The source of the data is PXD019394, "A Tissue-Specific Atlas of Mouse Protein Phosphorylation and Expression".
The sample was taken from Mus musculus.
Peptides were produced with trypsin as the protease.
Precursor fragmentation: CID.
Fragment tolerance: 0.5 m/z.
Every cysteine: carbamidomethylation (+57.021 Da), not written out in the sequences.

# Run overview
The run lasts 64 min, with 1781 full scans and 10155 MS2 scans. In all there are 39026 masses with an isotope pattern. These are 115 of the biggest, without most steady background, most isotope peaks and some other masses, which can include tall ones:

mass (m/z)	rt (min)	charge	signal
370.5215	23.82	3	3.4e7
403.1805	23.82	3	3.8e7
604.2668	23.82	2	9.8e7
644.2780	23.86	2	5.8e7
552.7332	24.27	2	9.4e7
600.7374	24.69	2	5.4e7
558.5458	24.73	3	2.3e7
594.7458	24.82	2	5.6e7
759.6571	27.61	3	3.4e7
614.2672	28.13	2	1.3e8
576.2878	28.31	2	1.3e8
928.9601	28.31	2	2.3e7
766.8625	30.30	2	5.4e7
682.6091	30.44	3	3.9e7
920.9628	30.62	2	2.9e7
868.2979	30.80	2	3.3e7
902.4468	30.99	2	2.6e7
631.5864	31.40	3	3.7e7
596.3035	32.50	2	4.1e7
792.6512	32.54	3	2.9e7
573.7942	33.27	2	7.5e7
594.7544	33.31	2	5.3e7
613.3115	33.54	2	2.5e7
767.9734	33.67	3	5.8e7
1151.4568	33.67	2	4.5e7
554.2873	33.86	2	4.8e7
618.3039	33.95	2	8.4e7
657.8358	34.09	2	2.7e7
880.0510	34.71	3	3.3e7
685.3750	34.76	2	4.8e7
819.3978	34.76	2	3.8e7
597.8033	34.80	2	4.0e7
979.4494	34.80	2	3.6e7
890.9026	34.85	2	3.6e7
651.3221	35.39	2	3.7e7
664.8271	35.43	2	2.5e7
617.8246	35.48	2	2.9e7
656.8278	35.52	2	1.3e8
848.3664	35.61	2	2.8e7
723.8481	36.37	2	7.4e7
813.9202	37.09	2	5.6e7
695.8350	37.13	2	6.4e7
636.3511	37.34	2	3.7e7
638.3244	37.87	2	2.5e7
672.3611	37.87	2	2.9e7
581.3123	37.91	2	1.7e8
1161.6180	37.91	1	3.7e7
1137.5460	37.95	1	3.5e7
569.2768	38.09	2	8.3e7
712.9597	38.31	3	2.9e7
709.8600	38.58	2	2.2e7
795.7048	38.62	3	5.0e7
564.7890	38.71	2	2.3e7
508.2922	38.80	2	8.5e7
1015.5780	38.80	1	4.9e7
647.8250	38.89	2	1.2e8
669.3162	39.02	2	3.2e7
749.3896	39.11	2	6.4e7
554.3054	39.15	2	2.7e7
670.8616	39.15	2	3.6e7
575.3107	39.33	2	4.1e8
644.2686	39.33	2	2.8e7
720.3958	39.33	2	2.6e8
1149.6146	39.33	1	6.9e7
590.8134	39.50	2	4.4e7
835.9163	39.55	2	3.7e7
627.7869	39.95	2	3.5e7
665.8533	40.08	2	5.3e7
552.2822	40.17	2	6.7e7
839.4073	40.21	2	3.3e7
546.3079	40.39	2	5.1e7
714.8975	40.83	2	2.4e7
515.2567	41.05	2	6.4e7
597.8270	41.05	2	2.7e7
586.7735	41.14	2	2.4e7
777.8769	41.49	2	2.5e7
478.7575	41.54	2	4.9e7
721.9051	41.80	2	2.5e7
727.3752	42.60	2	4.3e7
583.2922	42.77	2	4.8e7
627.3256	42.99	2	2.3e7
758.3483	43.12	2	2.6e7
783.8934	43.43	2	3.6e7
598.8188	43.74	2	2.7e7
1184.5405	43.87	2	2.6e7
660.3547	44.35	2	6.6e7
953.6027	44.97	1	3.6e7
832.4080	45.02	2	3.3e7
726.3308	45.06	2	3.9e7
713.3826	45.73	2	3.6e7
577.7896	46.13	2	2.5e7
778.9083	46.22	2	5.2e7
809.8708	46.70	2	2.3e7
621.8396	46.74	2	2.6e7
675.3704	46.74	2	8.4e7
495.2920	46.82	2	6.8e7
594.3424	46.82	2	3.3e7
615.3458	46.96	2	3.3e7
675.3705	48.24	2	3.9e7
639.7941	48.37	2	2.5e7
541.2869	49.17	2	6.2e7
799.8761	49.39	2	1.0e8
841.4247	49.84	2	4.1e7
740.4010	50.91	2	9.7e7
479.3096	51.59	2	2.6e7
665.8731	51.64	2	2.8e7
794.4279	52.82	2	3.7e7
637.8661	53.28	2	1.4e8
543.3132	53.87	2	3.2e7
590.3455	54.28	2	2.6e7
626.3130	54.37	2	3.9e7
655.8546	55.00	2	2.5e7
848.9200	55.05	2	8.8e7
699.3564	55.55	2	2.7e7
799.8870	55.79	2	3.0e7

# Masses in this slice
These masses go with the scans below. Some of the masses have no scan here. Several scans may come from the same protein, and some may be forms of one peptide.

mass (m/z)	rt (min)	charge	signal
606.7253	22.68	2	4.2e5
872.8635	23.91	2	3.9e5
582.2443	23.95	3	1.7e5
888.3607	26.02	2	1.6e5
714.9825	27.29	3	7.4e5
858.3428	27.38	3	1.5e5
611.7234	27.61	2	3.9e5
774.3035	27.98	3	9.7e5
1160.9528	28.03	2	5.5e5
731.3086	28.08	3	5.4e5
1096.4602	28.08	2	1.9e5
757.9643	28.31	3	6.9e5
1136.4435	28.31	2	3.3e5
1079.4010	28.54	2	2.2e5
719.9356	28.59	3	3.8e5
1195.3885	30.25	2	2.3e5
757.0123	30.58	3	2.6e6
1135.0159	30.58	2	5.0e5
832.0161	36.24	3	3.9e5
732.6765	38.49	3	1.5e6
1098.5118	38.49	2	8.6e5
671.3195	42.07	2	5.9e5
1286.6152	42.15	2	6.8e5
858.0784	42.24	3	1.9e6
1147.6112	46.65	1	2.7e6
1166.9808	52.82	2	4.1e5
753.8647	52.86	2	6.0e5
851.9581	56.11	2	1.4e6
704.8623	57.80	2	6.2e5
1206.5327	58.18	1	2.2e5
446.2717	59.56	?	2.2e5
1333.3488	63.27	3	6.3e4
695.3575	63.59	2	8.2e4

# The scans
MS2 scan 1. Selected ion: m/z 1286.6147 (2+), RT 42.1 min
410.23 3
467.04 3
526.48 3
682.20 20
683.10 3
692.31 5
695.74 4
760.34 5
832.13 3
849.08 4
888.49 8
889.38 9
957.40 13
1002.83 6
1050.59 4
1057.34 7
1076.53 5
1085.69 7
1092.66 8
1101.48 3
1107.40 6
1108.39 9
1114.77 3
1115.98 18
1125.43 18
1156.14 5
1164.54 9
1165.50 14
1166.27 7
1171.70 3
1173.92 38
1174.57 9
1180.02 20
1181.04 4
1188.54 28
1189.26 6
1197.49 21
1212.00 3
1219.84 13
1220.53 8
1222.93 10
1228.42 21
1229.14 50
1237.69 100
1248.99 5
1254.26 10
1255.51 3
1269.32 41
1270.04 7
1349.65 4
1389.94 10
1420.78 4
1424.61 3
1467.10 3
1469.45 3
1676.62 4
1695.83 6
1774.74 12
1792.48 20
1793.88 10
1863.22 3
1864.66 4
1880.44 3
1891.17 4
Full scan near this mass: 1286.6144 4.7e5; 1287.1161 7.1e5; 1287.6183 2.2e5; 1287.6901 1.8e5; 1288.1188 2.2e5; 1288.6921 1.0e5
Explained peaks: y6 (682.20); y6 M+1 (683.10); b7 (692.31); b9 (888.49); b10-H3PO4 (957.40); y9 (1050.59); y21-H3PO4^2 (1076.53); y10 (1107.40); y21^2 or y22-H3PO4^2 (1125.43); y22^2 or y23-H3PO4^2 (1173.92); y11 (1220.53); y23^2 (1222.93); parent-H3PO4^2 (1237.69); y13 (1420.78); b15-H3PO4 (1424.61); a17 (1695.83)
Shortlist:
- KPPPTGNPVS[+79.9663]PLSLGNSS[+79.9663]PPNQVK (medium, 80%)
- KPPPTGNPVSPLS[+79.9663]LGNSS[+79.9663]PPNQVK (very low, 5%)
- KPPPTGNPVS[+79.9663]PLSLGNS[+79.9663]SPPNQVK (very low, 5%)
Positional isomers that this scan does not fully resolve.
Protein: Tudor domain-containing protein 1 (Tdrd1, Q99MV1)

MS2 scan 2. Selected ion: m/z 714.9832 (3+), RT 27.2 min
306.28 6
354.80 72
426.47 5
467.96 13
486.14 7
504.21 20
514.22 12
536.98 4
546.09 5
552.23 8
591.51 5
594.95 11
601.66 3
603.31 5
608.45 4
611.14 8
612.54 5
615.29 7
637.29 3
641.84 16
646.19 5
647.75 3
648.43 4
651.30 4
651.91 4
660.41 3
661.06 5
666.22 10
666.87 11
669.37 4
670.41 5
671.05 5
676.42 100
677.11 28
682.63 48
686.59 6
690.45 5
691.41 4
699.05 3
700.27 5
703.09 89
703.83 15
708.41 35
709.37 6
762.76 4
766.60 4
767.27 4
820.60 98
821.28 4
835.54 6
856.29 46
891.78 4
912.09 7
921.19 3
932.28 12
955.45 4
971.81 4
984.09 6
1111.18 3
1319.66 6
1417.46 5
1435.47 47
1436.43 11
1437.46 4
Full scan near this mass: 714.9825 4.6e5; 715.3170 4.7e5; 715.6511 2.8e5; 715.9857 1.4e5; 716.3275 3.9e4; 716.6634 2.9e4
Explained peaks: y6^2 (306.28); y7^2 (354.80); y9^2 (467.96); b5-H2O (486.14); b5 (504.21); y5 (514.22); y11^2 (594.95); y6 (611.14); y18-H2O^3 (641.84); b13-H3PO4^2 (669.37); y19^3 (677.11); parent-H3PO4^3 (682.63); y7 (708.41); y7 M+1 (709.37); y15^2 (820.60); y16^2 (856.29); b9 (955.45); b13-H2O (1417.46); b13 (1435.47); b13 M+1 (1436.43)
Shortlist:
- DSTEAPKPESS[+79.9663]PEPPPGQGR (low, 60%)
- DSTEAPKPES[+79.9663]SPEPPPGQGR (very low, 25%)
Positional isomers that this scan does not fully resolve.
Protein: Integrator complex subunit 1 (Ints1, Q6P4S8)

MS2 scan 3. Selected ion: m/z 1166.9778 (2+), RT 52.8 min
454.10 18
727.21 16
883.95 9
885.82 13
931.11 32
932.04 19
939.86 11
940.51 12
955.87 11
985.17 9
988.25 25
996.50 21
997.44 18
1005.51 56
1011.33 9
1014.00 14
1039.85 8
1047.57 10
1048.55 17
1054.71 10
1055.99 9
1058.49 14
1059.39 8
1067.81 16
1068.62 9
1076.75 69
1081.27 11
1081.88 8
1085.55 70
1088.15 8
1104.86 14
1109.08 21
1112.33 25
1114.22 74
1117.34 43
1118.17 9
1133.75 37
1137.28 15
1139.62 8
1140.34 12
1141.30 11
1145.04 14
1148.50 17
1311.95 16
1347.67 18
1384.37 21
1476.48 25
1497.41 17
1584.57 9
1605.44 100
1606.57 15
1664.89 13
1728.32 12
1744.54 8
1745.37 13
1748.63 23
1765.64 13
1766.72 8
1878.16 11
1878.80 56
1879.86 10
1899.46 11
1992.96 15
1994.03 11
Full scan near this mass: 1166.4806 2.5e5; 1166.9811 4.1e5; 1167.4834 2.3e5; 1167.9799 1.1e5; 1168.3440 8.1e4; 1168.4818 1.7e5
Explained peaks: y4 (454.10); y6 (727.21); b9-NH3 or b16-H2O^2 (931.11); b16^2 (939.86); y8 (985.17); b17^2 (1005.51); b18^2 (1085.55); b19^2 (1114.22); b12 (1347.67); y11 (1384.37); b13 (1476.48); y12 (1497.41); y13 (1584.57); b14 (1605.44); b14 M+1 (1606.57); y14 (1744.54); b15-NH3 (1748.63); b15 (1765.64); b15 M+1 (1766.72); b16 (1878.80); b16 M+1 (1879.86)
Shortlist:
- NTAAMVCSLENREECLMCGS selected as M+1 (low, 60%)
- DTAAMVCSLENREECLMCGS (very low, 25%)
More than one sequence is compatible with the scan.

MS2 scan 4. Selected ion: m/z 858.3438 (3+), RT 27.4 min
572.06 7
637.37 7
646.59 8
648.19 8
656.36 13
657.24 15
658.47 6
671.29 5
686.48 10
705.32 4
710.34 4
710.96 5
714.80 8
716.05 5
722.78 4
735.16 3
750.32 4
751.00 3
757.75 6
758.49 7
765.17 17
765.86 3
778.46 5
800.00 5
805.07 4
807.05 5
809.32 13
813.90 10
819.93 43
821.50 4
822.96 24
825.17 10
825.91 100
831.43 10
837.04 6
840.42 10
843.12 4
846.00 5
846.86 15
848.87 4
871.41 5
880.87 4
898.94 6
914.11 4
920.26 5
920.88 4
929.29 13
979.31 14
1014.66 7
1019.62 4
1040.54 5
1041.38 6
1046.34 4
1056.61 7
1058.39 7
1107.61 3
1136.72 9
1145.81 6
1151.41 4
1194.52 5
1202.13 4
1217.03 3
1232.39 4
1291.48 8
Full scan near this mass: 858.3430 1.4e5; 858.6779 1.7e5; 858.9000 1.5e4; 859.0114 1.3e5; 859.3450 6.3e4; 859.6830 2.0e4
Explained peaks: y13^2 (646.59); y6 (648.19); a6 (657.24); b14-H3PO4^2 (705.32); y16-H2O^2 (813.90); y16^2 (822.96); parent-H3PO4^3 (825.91); b8 (929.29); y9 (979.31); b22-H3PO4^2 (1107.61); y21^2 (1136.72); y13 (1291.48)
Shortlist:
- VSDS[+79.9663]ESEDPQKGPASDSEAEDASR (low, 40%)
- VSDSES[+79.9663]EDPQKGPASDSEAEDASR (very low, 25%)
- VS[+79.9663]DSESEDPQKGPASDSEAEDASR (very low, 25%)
Positional isomers that this scan does not fully resolve.
Protein: Protein IWS1 homolog (Iws1, Q8C1D8)

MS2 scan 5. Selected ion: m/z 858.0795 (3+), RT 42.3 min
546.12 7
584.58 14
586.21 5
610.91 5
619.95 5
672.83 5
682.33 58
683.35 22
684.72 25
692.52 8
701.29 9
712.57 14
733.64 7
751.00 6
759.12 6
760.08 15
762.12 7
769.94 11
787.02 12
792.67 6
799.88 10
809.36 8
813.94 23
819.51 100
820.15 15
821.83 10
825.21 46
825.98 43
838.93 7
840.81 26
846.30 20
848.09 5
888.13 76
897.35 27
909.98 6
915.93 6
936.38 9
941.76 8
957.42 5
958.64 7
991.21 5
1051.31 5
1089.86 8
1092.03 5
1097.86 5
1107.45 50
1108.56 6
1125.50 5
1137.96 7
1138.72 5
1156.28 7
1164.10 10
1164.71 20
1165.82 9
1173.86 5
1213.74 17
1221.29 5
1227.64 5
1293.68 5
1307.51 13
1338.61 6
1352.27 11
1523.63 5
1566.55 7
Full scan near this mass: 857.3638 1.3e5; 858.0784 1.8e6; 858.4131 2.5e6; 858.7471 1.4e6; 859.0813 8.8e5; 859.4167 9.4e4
Explained peaks: b12-H3PO4^2 (584.58); y11^2 (610.91); y6 (682.33); y6 M+1 (683.35); b16-H3PO4^2 (769.94); parent-H3PO4^3 (825.21); b18-H3PO4^2 (897.35); y8 (936.38); b10-H3PO4 (957.42); y10 (1107.45); y10 M+1 (1108.56); b22^2 (1164.10); b23-H3PO4^2 (1164.71); b23^2 or y23-H2O^2 (1213.74); y12 (1307.51)
Shortlist:
- KPPPTGNPVS[+79.9663]PLSLGNSS[+79.9663]PPNQVK (fairly high, 85%)
- KPPPTGNPVS[+79.9663]PLSLGNS[+79.9663]SPPNQVK (very low, 10%)
Positional isomers that this scan does not fully resolve.
Protein: Tudor domain-containing protein 1 (Tdrd1, Q99MV1)

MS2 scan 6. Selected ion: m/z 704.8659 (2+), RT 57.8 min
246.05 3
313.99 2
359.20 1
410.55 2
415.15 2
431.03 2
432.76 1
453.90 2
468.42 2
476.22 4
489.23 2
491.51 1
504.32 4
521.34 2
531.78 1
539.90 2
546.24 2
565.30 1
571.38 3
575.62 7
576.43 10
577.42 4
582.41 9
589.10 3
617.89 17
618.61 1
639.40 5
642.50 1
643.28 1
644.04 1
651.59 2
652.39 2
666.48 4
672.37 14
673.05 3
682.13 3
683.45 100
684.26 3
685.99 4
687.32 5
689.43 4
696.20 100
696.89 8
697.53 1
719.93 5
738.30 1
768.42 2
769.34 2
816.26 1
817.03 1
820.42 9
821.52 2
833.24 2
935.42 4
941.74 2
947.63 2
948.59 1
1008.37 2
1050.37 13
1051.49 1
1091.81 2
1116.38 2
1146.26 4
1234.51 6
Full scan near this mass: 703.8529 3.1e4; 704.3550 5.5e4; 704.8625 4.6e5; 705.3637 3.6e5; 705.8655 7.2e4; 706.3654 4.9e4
Explained peaks: b2 (246.05); y8^2 (468.42); y4 (489.23); y5 (576.43); y5 M+1 (577.42); y10^2 (582.41); b5 (589.10); y11^2 (617.89); y6-NH3 (672.37); y6 (689.43); parent-H2O^2 (696.20); y7 (820.42); y7 M+1 (821.52); b7 (833.24); y8 (935.42); y9 (1050.37); y9 M+1 (1051.49); b10-H2O (1116.38)
Shortlist:
- [+43.0058]-MALDDMISTLKK (fairly high, 85%)
- another sequence or form (very low, 15%)
Protein: T-complex protein 1 subunit gamma (Cct3, P80318)

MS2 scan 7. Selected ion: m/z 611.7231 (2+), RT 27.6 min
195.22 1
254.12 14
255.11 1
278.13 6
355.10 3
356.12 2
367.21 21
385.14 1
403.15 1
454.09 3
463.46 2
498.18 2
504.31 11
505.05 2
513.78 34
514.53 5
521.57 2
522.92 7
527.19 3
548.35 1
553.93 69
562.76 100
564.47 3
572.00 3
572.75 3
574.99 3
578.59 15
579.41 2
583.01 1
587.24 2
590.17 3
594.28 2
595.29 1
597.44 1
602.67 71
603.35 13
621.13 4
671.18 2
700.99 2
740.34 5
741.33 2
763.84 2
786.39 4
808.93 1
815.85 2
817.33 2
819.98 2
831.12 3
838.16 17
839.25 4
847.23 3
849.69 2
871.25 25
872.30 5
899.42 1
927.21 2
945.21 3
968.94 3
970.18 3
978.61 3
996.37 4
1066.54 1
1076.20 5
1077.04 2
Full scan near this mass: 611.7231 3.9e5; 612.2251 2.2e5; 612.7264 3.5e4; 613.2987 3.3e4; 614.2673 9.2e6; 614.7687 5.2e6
Explained peaks: -
Shortlist: none found

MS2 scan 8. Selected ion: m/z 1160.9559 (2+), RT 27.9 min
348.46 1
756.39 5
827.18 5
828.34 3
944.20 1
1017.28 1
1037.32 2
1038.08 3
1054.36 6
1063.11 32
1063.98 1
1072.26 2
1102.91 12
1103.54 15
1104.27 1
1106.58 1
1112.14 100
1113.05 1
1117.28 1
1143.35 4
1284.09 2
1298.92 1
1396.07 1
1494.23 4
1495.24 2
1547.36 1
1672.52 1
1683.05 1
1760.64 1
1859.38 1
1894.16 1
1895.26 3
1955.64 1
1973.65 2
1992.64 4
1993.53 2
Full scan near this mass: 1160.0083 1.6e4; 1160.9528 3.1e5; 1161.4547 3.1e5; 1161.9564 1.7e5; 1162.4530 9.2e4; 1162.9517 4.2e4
Explained peaks: b7 (756.39); b8 (827.18); b8 M+1 (828.34); b10 (1037.32); parent-H3PO4^2 (1112.14); y11 (1284.09); y13 (1494.23); y13 M+1 (1495.24); y14-H2O (1547.36); b15 (1672.52); b17-H3PO4 (1760.64); y17 (1895.26); y18 (1992.64); y18 M+1 (1993.53)
Shortlist:
- TARPNSEAPLS[+79.9663]GS[+79.9663]EDADDSNK (fairly high, 90%)
Protein: Eukaryotic translation initiation factor 5B (Eif5b, Q05D44)

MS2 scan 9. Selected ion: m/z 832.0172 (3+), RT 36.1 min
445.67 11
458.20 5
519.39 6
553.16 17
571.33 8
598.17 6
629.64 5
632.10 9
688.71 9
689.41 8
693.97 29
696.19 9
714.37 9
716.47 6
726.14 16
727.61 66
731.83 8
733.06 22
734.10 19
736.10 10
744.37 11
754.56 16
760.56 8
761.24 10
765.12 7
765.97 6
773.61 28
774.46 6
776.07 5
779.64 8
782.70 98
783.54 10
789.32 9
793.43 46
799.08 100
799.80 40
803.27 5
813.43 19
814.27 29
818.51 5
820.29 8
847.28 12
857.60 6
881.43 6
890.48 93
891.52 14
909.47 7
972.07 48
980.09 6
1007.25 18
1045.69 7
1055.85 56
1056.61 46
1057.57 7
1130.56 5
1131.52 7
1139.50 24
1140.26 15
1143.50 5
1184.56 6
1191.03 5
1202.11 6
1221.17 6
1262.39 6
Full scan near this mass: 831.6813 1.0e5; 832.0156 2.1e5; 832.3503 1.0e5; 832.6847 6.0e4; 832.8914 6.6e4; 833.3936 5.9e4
Explained peaks: y9^2 (445.67); y5 (519.39); y13^2 (632.10); y14^2 (689.41); b6-H2O or b14-H3PO4^2 (696.19); b6 (714.37); y22-H3PO4^3 (727.61); y15^2 (733.06); y16^2 (789.32); b15-H2O^2 (793.43); parent-H3PO4^3 (799.08); b8-H3PO4 (818.51); y17^2 (847.28); y18-H2O^2 (881.43); y9 (890.48); y9 M+1 (891.52); y19^2 (972.07); y20^2 (1007.25); y21^2 (1055.85); y22^2 (1139.50); y13 (1262.39)
Shortlist:
- TNS[+79.9663]PAYSDISDAGEDGEGKVDSAK selected as M+1 (fairly high, 90%)
- T[+79.9663]NSPAYSDISDAGEDGEGKVDSAK selected as M+1 (very low, 5%)
Positional isomers that this scan does not fully resolve.
Protein: Zinc finger protein 609 (Znf609, Q8BZ47)

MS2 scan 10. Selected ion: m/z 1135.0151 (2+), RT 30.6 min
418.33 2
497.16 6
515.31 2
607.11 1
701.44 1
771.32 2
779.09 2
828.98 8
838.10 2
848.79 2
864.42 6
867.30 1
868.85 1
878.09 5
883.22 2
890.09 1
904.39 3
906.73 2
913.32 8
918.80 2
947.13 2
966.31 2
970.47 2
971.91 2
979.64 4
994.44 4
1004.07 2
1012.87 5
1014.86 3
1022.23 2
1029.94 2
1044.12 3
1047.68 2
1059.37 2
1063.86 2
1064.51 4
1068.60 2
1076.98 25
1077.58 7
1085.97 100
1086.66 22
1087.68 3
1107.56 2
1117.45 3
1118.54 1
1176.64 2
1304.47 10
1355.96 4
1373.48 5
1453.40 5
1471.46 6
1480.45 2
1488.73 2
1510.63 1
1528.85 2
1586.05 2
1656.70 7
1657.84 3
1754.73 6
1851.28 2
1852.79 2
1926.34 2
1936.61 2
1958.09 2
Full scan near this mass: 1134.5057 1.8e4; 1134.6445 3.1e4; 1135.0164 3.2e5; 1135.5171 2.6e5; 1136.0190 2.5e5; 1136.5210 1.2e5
Explained peaks: y4 (418.33); b6-H2O (497.16); y17-H3PO4^2 (828.98); y18-H3PO4^2 (864.42); b10-H3PO4 (867.30); y18-H2O^2 (904.39); y18^2 or b20-H3PO4^2 (913.32); y20-H3PO4^2 (979.64); a11 (994.44); y21-H3PO4^2 (1014.86); y21^2 (1063.86); parent-H3PO4^2 (1085.97); y13 (1304.47); y14-H3PO4 (1373.48); y14 (1471.46); b15 (1480.45); y15-H3PO4 (1488.73); b16-H3PO4 (1510.63); y17-H3PO4 (1656.70); y17-H3PO4 M+1 (1657.84); y17 (1754.73); y19-H2O (1936.61)
Shortlist:
- AAATEAPADS[+79.9663]GAEEEKSGVATVK (high, 99%)
Protein: Histone-lysine N-methyltransferase, H3 lysine-79 specific (Dot1l, H9LAN6)

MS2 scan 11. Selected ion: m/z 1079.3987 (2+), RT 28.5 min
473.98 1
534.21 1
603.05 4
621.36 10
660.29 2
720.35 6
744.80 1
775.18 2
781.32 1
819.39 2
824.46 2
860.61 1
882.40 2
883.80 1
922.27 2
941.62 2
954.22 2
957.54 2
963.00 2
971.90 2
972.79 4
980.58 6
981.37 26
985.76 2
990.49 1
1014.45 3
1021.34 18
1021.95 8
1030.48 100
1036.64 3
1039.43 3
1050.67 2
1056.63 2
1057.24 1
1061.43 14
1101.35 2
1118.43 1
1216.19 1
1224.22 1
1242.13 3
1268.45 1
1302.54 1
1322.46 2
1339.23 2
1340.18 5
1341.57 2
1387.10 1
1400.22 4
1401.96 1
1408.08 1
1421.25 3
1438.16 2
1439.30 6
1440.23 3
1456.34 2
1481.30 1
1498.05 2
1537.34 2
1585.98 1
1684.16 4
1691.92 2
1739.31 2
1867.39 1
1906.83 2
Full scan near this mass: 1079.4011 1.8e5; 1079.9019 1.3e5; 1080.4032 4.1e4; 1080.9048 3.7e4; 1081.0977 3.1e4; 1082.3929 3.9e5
Explained peaks: y5 (534.21); y6 (621.36); y7 (720.35); y8 (819.39); y18-H3PO4^2 (981.37); y18-H2O^2 or y18-NH3^2 (1021.34); parent-H3PO4^2 (1030.48); b9 (1057.24); y11-H3PO4 (1118.43); b10 (1224.22); b11 (1339.23); b13-H3PO4 (1439.30); b13-H3PO4 M+1 (1440.23); b13 (1537.34)
Shortlist:
- VVCDADDS[+79.9663]DS[+79.9663]DVVSDKSGK (high, 99%)
Protein: Protein IWS1 homolog (Iws1, Q8C1D8)

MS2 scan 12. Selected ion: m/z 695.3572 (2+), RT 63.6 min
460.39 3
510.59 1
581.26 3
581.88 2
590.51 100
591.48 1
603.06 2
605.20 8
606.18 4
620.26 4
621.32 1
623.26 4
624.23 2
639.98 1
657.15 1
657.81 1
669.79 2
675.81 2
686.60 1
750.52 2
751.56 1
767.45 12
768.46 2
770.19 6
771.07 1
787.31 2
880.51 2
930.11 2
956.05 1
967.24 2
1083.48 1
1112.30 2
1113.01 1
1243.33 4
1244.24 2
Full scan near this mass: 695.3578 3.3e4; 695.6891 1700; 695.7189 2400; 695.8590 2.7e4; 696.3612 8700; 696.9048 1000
Explained peaks: y4 (460.39); y10-H2O^2 (581.26); y10^2 (590.51); b6-H2O (605.20); y5 (620.26); y5 M+1 (621.32); b6 (623.26); y6 (767.45); y6 M+1 (768.46); b7 (770.19); b7 M+1 (771.07); b8 (930.11); b11 (1243.33); b11 M+1 (1244.24)
Shortlist:
- [-17.0265]-QVPDSLFCSLLK (high, 99%)
Protein: Tudor domain-containing protein 6 (Tdrd6, P61407)

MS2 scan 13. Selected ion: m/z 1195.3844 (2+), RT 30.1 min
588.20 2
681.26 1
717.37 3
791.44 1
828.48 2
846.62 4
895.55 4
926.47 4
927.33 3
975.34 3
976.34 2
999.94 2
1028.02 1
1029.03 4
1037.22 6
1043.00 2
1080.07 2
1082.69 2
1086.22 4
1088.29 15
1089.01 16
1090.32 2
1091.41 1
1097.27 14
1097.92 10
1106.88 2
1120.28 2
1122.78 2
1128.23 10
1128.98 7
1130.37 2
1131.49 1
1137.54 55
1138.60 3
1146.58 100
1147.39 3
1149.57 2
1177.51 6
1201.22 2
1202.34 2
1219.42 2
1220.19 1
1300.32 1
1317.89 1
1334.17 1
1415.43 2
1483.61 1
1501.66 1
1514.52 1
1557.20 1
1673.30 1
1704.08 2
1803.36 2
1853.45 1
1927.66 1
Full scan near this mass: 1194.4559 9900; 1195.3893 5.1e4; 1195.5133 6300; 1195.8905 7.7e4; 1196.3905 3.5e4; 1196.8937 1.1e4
Explained peaks: y5 (588.20); y6 (717.37); b8-H3PO4 (791.44); y7 (846.62); y8 (975.34); y8 M+1 (976.34); y9 (1090.32); y9 M+1 (1091.41); parent-H3PO4^2 (1146.58); y10 (1219.42); b12 (1415.43)
Shortlist:
- AFGES[+79.9663]STES[+79.9663]DEDEEEGCSHK (low, 40%)
- AFGESS[+79.9663]TES[+79.9663]DEDEEEGCSHK (low, 40%)
- AFGESST[+79.9663]ES[+79.9663]DEDEEEGCSHK (very low, 10%)
Positional isomers that this scan does not fully resolve.
Protein: E3 ubiquitin-protein ligase PPP1R11 (Ppp1r11, Q8K1L5)

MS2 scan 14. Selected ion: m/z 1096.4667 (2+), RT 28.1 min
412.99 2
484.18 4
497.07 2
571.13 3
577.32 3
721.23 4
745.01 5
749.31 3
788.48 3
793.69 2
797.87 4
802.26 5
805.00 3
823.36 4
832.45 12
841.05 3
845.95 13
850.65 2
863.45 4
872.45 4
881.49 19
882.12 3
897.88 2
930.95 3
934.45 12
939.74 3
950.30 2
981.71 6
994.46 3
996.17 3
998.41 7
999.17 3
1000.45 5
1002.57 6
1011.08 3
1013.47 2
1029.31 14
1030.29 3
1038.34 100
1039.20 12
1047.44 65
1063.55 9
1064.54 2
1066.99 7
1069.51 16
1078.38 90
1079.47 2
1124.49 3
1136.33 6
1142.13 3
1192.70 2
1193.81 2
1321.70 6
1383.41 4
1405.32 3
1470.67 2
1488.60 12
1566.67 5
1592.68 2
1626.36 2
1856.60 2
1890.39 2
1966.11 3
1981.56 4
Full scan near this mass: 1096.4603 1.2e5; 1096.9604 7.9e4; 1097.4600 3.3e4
Explained peaks: b5-H2O (484.18); b6-H2O (571.13); y13^2 (745.01); y7-H2O (788.48); y14^2 (802.26); y16-H3PO4^2 (832.45); y15^2 (845.95); y8 (863.45); y16^2 or b17-H3PO4^2 (881.49); y17^2 (930.95); y9 (934.45); b9 (1000.45); parent-H3PO4^2 (1047.44); y10 (1063.55); y10 M+1 (1064.54); y11 (1192.70); y12 (1321.70); y13-H2O (1470.67); y13 (1488.60); y15-H3PO4 (1592.68)
Shortlist:
- ETTVASDS[+79.9663]EEEAGKEESSVK (high, 98%)
Protein: Protein IWS1 homolog (Iws1, Q8C1D8)

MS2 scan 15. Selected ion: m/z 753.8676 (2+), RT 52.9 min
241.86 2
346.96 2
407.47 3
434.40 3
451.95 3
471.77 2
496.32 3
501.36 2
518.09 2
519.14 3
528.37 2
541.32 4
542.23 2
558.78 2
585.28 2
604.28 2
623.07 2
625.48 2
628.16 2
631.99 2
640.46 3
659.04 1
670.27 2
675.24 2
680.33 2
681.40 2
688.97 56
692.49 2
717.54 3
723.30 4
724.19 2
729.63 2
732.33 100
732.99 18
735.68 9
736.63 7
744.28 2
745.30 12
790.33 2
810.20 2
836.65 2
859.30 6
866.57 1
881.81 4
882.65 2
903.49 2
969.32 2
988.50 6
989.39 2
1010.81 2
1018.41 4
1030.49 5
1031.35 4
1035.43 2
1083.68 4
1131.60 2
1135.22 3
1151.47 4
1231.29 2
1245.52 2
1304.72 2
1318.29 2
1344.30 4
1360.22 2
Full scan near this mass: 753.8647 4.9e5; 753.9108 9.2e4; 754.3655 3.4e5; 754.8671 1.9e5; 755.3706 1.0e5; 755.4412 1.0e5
Explained peaks: -
Shortlist: unidentified

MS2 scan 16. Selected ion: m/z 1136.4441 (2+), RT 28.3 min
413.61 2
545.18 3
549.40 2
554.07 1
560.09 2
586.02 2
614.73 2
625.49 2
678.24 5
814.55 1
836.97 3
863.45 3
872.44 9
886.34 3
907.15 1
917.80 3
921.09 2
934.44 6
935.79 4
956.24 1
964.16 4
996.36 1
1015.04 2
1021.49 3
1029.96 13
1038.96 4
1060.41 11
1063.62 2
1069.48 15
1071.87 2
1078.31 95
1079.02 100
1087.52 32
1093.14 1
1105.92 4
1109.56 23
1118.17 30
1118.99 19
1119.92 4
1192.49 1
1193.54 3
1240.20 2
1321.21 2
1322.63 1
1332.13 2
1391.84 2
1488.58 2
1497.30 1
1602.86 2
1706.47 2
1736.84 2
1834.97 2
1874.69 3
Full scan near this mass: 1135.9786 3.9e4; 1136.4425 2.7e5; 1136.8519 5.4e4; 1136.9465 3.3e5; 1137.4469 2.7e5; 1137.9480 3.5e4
Explained peaks: y6 (678.24); y15-H3PO4^2 (836.97); y8 (863.45); y16-H3PO4^2 (872.44); y9 (934.44); y18^2 (1021.49); parent-H3PO4^2 (1087.52); b11-H3PO4 (1240.20); b15-NH3 (1706.47)
Shortlist:
- ETTVAS[+79.9663]DS[+79.9663]EEEAGKEESSVK (fairly high, 85%)
- another sequence or form (very low, 15%)
Protein: Protein IWS1 homolog (Iws1, Q8C1D8)

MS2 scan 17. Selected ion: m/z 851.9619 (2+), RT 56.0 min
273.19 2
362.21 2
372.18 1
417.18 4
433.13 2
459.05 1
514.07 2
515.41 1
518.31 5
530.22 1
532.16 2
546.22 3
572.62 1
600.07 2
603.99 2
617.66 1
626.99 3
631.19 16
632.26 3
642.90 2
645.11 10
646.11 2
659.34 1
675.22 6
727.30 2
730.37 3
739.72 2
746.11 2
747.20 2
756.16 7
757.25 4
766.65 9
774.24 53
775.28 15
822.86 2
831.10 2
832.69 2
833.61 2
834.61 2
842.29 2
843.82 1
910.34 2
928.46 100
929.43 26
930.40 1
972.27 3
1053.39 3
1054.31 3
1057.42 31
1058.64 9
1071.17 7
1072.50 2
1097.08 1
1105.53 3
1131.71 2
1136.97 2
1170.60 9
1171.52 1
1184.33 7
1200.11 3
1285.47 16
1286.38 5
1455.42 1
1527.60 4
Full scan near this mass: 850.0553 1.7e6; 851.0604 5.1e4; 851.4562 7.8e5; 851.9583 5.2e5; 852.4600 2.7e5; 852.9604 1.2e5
Explained peaks: b4 (417.18); b5-H2O (514.07); y4 (518.31); y5 (631.19); y5 M+1 (632.26); b6 (645.11); b6 M+1 (646.11); y6 (730.37); b7-H2O (756.16); b7-H2O M+1 (757.25); y13^2 (766.65); b7 (774.24); b7 M+1 (775.28); y8 (928.46); y8 M+1 (929.43); b9 (972.27); b10-H2O (1053.39); y9 (1057.42); y10 (1170.60); y10 M+1 (1171.52); b11 (1184.33); y11 (1285.47); y11 M+1 (1286.38); b14 (1527.60)
Shortlist:
- AVFVDLEPTVIDEVR selected as M+1 (fairly high, 90%)
- TVANM[+15.9949]IKGKTPEEIR (very low, 5%)
More than one sequence is compatible with the scan.
Protein: Tubulin alpha-1A chain (Tuba1a, P68369) (or a close relative)

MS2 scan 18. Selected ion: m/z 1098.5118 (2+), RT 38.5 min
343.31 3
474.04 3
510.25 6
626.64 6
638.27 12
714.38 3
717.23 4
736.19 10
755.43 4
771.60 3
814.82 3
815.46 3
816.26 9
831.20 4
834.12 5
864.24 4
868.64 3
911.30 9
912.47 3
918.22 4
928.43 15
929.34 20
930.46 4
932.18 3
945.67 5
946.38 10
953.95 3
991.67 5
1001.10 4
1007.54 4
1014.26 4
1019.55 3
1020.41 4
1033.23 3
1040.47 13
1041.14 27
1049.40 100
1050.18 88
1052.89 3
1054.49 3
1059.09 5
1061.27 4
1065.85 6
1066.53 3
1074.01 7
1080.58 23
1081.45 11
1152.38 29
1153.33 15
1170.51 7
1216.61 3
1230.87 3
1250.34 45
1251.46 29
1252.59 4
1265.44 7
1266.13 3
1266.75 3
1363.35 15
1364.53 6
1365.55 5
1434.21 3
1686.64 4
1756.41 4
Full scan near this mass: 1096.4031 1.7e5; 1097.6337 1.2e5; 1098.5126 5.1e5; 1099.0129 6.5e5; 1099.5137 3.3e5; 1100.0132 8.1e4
Explained peaks: y4 (510.25); y6-H3PO4 (638.27); b7-NH3 (717.23); y6 (736.19); b8-H2O (815.46); b8-NH3 (816.26); y14^2 (831.20); y7 (864.24); b9-H2O (928.43); b9-NH3 (929.34); b9-NH3 M+1 (930.46); b9 (946.38); y17^2 (1020.41); y18-H2O^2 or y18-NH3^2 (1040.47); parent-H3PO4^2 (1049.40); y10-H3PO4 (1152.38); y10 (1250.34); y10 M+1 (1251.46); y11-H3PO4 (1265.44); y11 (1363.35); b15 (1686.64)
Shortlist:
- VGTNYQAVIPECKPES[+79.9663]PAR (high, 99%)
Protein: REST corepressor 2 (Rcor2, Q8C796)

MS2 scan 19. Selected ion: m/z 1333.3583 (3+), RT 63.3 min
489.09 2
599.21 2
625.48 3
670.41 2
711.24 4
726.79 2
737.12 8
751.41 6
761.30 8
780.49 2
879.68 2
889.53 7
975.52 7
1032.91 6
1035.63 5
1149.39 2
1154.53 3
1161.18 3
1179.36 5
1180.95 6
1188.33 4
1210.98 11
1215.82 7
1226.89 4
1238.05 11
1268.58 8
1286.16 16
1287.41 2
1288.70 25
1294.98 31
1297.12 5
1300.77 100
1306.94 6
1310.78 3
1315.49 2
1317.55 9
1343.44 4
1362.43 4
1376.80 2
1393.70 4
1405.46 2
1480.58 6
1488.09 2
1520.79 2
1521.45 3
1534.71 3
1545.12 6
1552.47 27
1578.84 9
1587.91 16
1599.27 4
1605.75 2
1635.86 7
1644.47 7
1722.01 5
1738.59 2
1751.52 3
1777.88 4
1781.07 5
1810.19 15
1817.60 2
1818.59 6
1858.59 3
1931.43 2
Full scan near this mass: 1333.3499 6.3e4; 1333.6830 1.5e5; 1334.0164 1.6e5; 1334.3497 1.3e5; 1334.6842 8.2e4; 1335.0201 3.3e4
Explained peaks: b6 (711.24); y16^2 (889.53); b24-H3PO4^2 (1210.98); y35-H2O^3 (1238.05); y11 or b25-NH3^2 (1294.98); y24^2 (1297.12); parent-H3PO4^3 (1300.77); y12-NH3 (1376.80); y12 (1393.70); y13 (1480.58); y29^2 (1552.47); y30-H2O^2 (1578.84); y30^2 (1587.91); b15 (1605.75); y31^2 (1644.47); y16 (1777.88); b34-H2O^2 (1810.19)
Shortlist:
- S[+79.9663]TSLLELAPKPTSSINTIDTAPLSSVDSLINKFDSQK (low, 40%)
- STS[+79.9663]LLELAPKPTSSINTIDTAPLSSVDSLINKFDSQK (very low, 35%)
- ST[+79.9663]SLLELAPKPTSSINTIDTAPLSSVDSLINKFDSQK (very low, 15%)
Positional isomers that this scan does not fully resolve.
Protein: Cingulin (Cgn, P59242)

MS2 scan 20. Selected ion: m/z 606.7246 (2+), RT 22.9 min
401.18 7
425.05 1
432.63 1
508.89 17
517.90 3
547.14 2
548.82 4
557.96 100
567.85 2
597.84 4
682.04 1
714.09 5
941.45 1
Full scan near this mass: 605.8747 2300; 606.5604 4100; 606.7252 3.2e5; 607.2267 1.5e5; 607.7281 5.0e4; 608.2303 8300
Explained peaks: y3 (401.18); b5-H3PO4 (547.14); parent-H3PO4^2 (557.96); parent-H2O^2 (597.84); b6-H3PO4 (714.09)
Shortlist:
- SYRS[+79.9663]AS[+79.9663]PER (low, 60%)
- S[+79.9663]YRSAS[+79.9663]PER (very low, 25%)
- another sequence or form (very low, 15%)
Positional isomers that this scan does not fully resolve.
Protein: Zinc finger protein 638 (Znf638, Q61464)

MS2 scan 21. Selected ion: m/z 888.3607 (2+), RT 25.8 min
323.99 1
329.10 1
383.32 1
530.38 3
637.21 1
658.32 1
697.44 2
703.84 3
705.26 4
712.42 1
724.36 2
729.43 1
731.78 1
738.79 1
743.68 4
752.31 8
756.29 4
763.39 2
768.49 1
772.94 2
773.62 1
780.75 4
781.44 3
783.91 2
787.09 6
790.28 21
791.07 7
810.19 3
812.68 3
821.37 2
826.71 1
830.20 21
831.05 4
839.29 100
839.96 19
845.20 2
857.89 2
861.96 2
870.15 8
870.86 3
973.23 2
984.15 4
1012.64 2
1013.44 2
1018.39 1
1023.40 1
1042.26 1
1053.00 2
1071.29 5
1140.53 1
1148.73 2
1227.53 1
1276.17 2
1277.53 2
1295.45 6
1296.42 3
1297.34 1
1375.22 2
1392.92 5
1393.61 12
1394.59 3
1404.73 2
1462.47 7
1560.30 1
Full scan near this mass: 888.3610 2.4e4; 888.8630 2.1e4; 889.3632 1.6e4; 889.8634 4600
Explained peaks: b6 (705.26); b14^2 (752.31); y14^2 (780.75); parent-H3PO4^2 (839.29); y9 (984.15); b9 (1018.39); y10 (1071.29); y13-H3PO4 (1295.45); y13 (1393.61); y13 M+1 (1394.59); y14-H3PO4 (1462.47)
Shortlist:
- SKS[+79.9663]PPKSPEEEGAVS[+79.9663]S (medium, 75%)
- SKS[+79.9663]PPKSPEEEGAVSS[+79.9663] (very low, 15%)
- SKS[+79.9663]PPKS[+79.9663]PEEEGAVSS (very low, 5%)
Positional isomers that this scan does not fully resolve.
Protein: Serine/arginine-rich splicing factor 2 (Srsf2, Q62093)

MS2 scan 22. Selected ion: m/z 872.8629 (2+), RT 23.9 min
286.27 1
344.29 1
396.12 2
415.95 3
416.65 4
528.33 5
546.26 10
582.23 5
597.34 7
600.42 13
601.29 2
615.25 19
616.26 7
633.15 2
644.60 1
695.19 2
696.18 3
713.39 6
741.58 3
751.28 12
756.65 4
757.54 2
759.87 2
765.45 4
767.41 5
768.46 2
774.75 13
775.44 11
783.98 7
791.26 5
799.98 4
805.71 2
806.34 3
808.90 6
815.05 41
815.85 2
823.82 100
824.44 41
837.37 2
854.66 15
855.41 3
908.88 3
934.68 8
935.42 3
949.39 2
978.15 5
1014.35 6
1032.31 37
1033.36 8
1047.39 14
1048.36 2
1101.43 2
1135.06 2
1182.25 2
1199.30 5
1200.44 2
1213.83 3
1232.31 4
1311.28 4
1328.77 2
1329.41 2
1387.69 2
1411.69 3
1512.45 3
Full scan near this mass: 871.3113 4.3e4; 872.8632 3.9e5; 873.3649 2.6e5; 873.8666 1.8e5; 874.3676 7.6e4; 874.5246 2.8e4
Explained peaks: b3 (344.29); b5-H2O (528.33); b5 (546.26); y6-H2O (582.23); y6 (600.42); y6 M+1 (601.29); b6-H3PO4 (615.25); b6-H2O (695.19); b6-NH3 (696.18); b6 (713.39); b15-H3PO4^2 (751.28); y15-H3PO4^2 (759.87); y14^2 (765.45); y7 (767.41); y7 M+1 (768.46); y15^2 (808.90); parent-H3PO4^2 (823.82); y9-H3PO4 (837.37); y10-H3PO4 (934.68); y9 (935.42); y10-H2O (1014.35); y10 (1032.31); y10 M+1 (1033.36); b10-H3PO4 (1047.39); b10-H3PO4 M+1 (1048.36); y11-H3PO4 (1101.43); b13-H3PO4 (1328.77); b12 (1329.41)
Shortlist:
- KSQSDS[+79.9663]PPAS[+79.9663]PSPTAK (fairly high, 95%)
Protein: Protein phosphatase 1, regulatory subunit 12B (Ppp1r12b, A0A571BGD8)

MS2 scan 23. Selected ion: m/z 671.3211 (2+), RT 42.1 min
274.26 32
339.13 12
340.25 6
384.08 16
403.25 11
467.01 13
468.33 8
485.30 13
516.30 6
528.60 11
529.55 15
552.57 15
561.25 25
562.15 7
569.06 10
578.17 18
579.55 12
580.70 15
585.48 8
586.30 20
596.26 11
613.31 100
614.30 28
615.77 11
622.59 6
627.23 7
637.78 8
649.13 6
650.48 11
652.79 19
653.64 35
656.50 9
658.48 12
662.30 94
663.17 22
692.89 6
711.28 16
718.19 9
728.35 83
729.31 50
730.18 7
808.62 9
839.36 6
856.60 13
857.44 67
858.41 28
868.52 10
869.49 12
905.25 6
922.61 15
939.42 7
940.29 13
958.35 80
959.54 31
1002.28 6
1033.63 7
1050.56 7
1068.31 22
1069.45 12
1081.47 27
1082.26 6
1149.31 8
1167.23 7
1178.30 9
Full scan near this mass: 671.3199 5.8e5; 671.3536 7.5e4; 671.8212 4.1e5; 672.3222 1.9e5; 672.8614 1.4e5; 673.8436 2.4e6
Explained peaks: y2 (274.26); b3 (384.08); y3 (403.25); b4-H2O (467.01); b4 (485.30); y4 (516.30); y9^2 (561.25); b5-H2O or y5-NH3 (596.26); y5 (613.31); parent-H2O^2 (662.30); b6-H2O or y6-NH3 (711.28); y6 (728.35); y7-H2O (839.36); y7 (857.44); y7 M+1 (858.41); b8 (939.42); y8 (958.35); y8 M+1 (959.54); b9-H2O (1050.56); b9 (1068.31); b9 M+1 (1069.45); b10-H2O (1149.31); b10 (1167.23); y10 (1178.30)
Shortlist:
- YGYTEDPLEVR (high, 99%)
Protein: Zinc finger protein 638 (Znf638, Q61464)

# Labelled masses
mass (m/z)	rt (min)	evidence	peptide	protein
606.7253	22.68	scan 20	SYRS[+79.9663]AS[+79.9663]PER (site uncertain)	Znf638
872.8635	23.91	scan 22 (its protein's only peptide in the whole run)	KSQSDS[+79.9663]PPAS[+79.9663]PSPTAK	Ppp1r12b (rests on one peptide)
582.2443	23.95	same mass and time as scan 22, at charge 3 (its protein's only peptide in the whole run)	KSQSDS[+79.9663]PPAS[+79.9663]PSPTAK	Ppp1r12b (rests on one peptide)
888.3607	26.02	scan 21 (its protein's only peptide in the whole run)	SKS[+79.9663]PPKSPEEEGAVS[+79.9663]S (site uncertain)	Srsf2 (rests on one peptide)
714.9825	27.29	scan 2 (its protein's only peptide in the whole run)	DSTEAPKPESS[+79.9663]PEPPPGQGR (site uncertain)	Ints1 (rests on one peptide)
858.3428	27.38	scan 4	VSDS[+79.9663]ESEDPQKGPASDSEAEDASR (site uncertain)	Iws1
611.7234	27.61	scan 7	not assigned	-
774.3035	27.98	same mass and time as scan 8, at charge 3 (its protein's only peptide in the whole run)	TARPNSEAPLS[+79.9663]GS[+79.9663]EDADDSNK	Eif5b (rests on one peptide)
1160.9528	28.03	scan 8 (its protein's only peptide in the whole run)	TARPNSEAPLS[+79.9663]GS[+79.9663]EDADDSNK	Eif5b (rests on one peptide)
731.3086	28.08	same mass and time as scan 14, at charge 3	ETTVASDS[+79.9663]EEEAGKEESSVK	Iws1
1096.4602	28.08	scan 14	ETTVASDS[+79.9663]EEEAGKEESSVK	Iws1
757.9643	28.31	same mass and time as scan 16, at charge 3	ETTVAS[+79.9663]DS[+79.9663]EEEAGKEESSVK	Iws1
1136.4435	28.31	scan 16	ETTVAS[+79.9663]DS[+79.9663]EEEAGKEESSVK	Iws1
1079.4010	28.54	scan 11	VVCDADDS[+79.9663]DS[+79.9663]DVVSDKSGK	Iws1
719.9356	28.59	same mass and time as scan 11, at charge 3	VVCDADDS[+79.9663]DS[+79.9663]DVVSDKSGK	Iws1
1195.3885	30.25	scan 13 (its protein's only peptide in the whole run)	AFGES[+79.9663]STES[+79.9663]DEDEEEGCSHK (site uncertain)	Ppp1r11 (rests on one peptide)
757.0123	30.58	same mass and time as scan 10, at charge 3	AAATEAPADS[+79.9663]GAEEEKSGVATVK	Dot1l
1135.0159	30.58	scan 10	AAATEAPADS[+79.9663]GAEEEKSGVATVK	Dot1l
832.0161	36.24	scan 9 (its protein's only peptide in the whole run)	TNS[+79.9663]PAYSDISDAGEDGEGKVDSAK selected as M+1 (site uncertain)	Znf609 (rests on one peptide)
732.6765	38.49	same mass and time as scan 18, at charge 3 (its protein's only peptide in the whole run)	VGTNYQAVIPECKPES[+79.9663]PAR	Rcor2 (rests on one peptide)
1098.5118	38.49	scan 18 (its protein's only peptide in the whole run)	VGTNYQAVIPECKPES[+79.9663]PAR	Rcor2 (rests on one peptide)
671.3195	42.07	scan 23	YGYTEDPLEVR	Znf638
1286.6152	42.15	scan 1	KPPPTGNPVS[+79.9663]PLSLGNSS[+79.9663]PPNQVK (site uncertain)	Tdrd1
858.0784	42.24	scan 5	KPPPTGNPVS[+79.9663]PLSLGNSS[+79.9663]PPNQVK (site uncertain)	Tdrd1
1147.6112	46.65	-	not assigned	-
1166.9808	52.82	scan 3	NTAAMVCSLENREECLMCGS selected as M+1 (uncertain)	-
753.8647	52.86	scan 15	not assigned	-
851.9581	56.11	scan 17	AVFVDLEPTVIDEVR selected as M+1	Tuba1a (or a close relative)
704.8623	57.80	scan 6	[+43.0058]-MALDDMISTLKK	Cct3
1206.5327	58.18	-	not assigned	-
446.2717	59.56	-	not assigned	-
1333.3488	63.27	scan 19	S[+79.9663]TSLLELAPKPTSSINTIDTAPLSSVDSLINKFDSQK (site uncertain)	Cgn
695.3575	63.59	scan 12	[-17.0265]-QVPDSLFCSLLK	Tdrd6

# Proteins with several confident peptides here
- Scans 4, 11, 14 and 16: 3 peptides of Protein IWS1 homolog (Iws1, Q8C1D8). These scans cover residues 247-270, 359-377 and 379-398 of its 766 residues.
- Scans 20 and 23: 2 peptides of Zinc finger protein 638 (Znf638, Q61464). These scans cover residues 217-227 and 557-565 of its 1960 residues.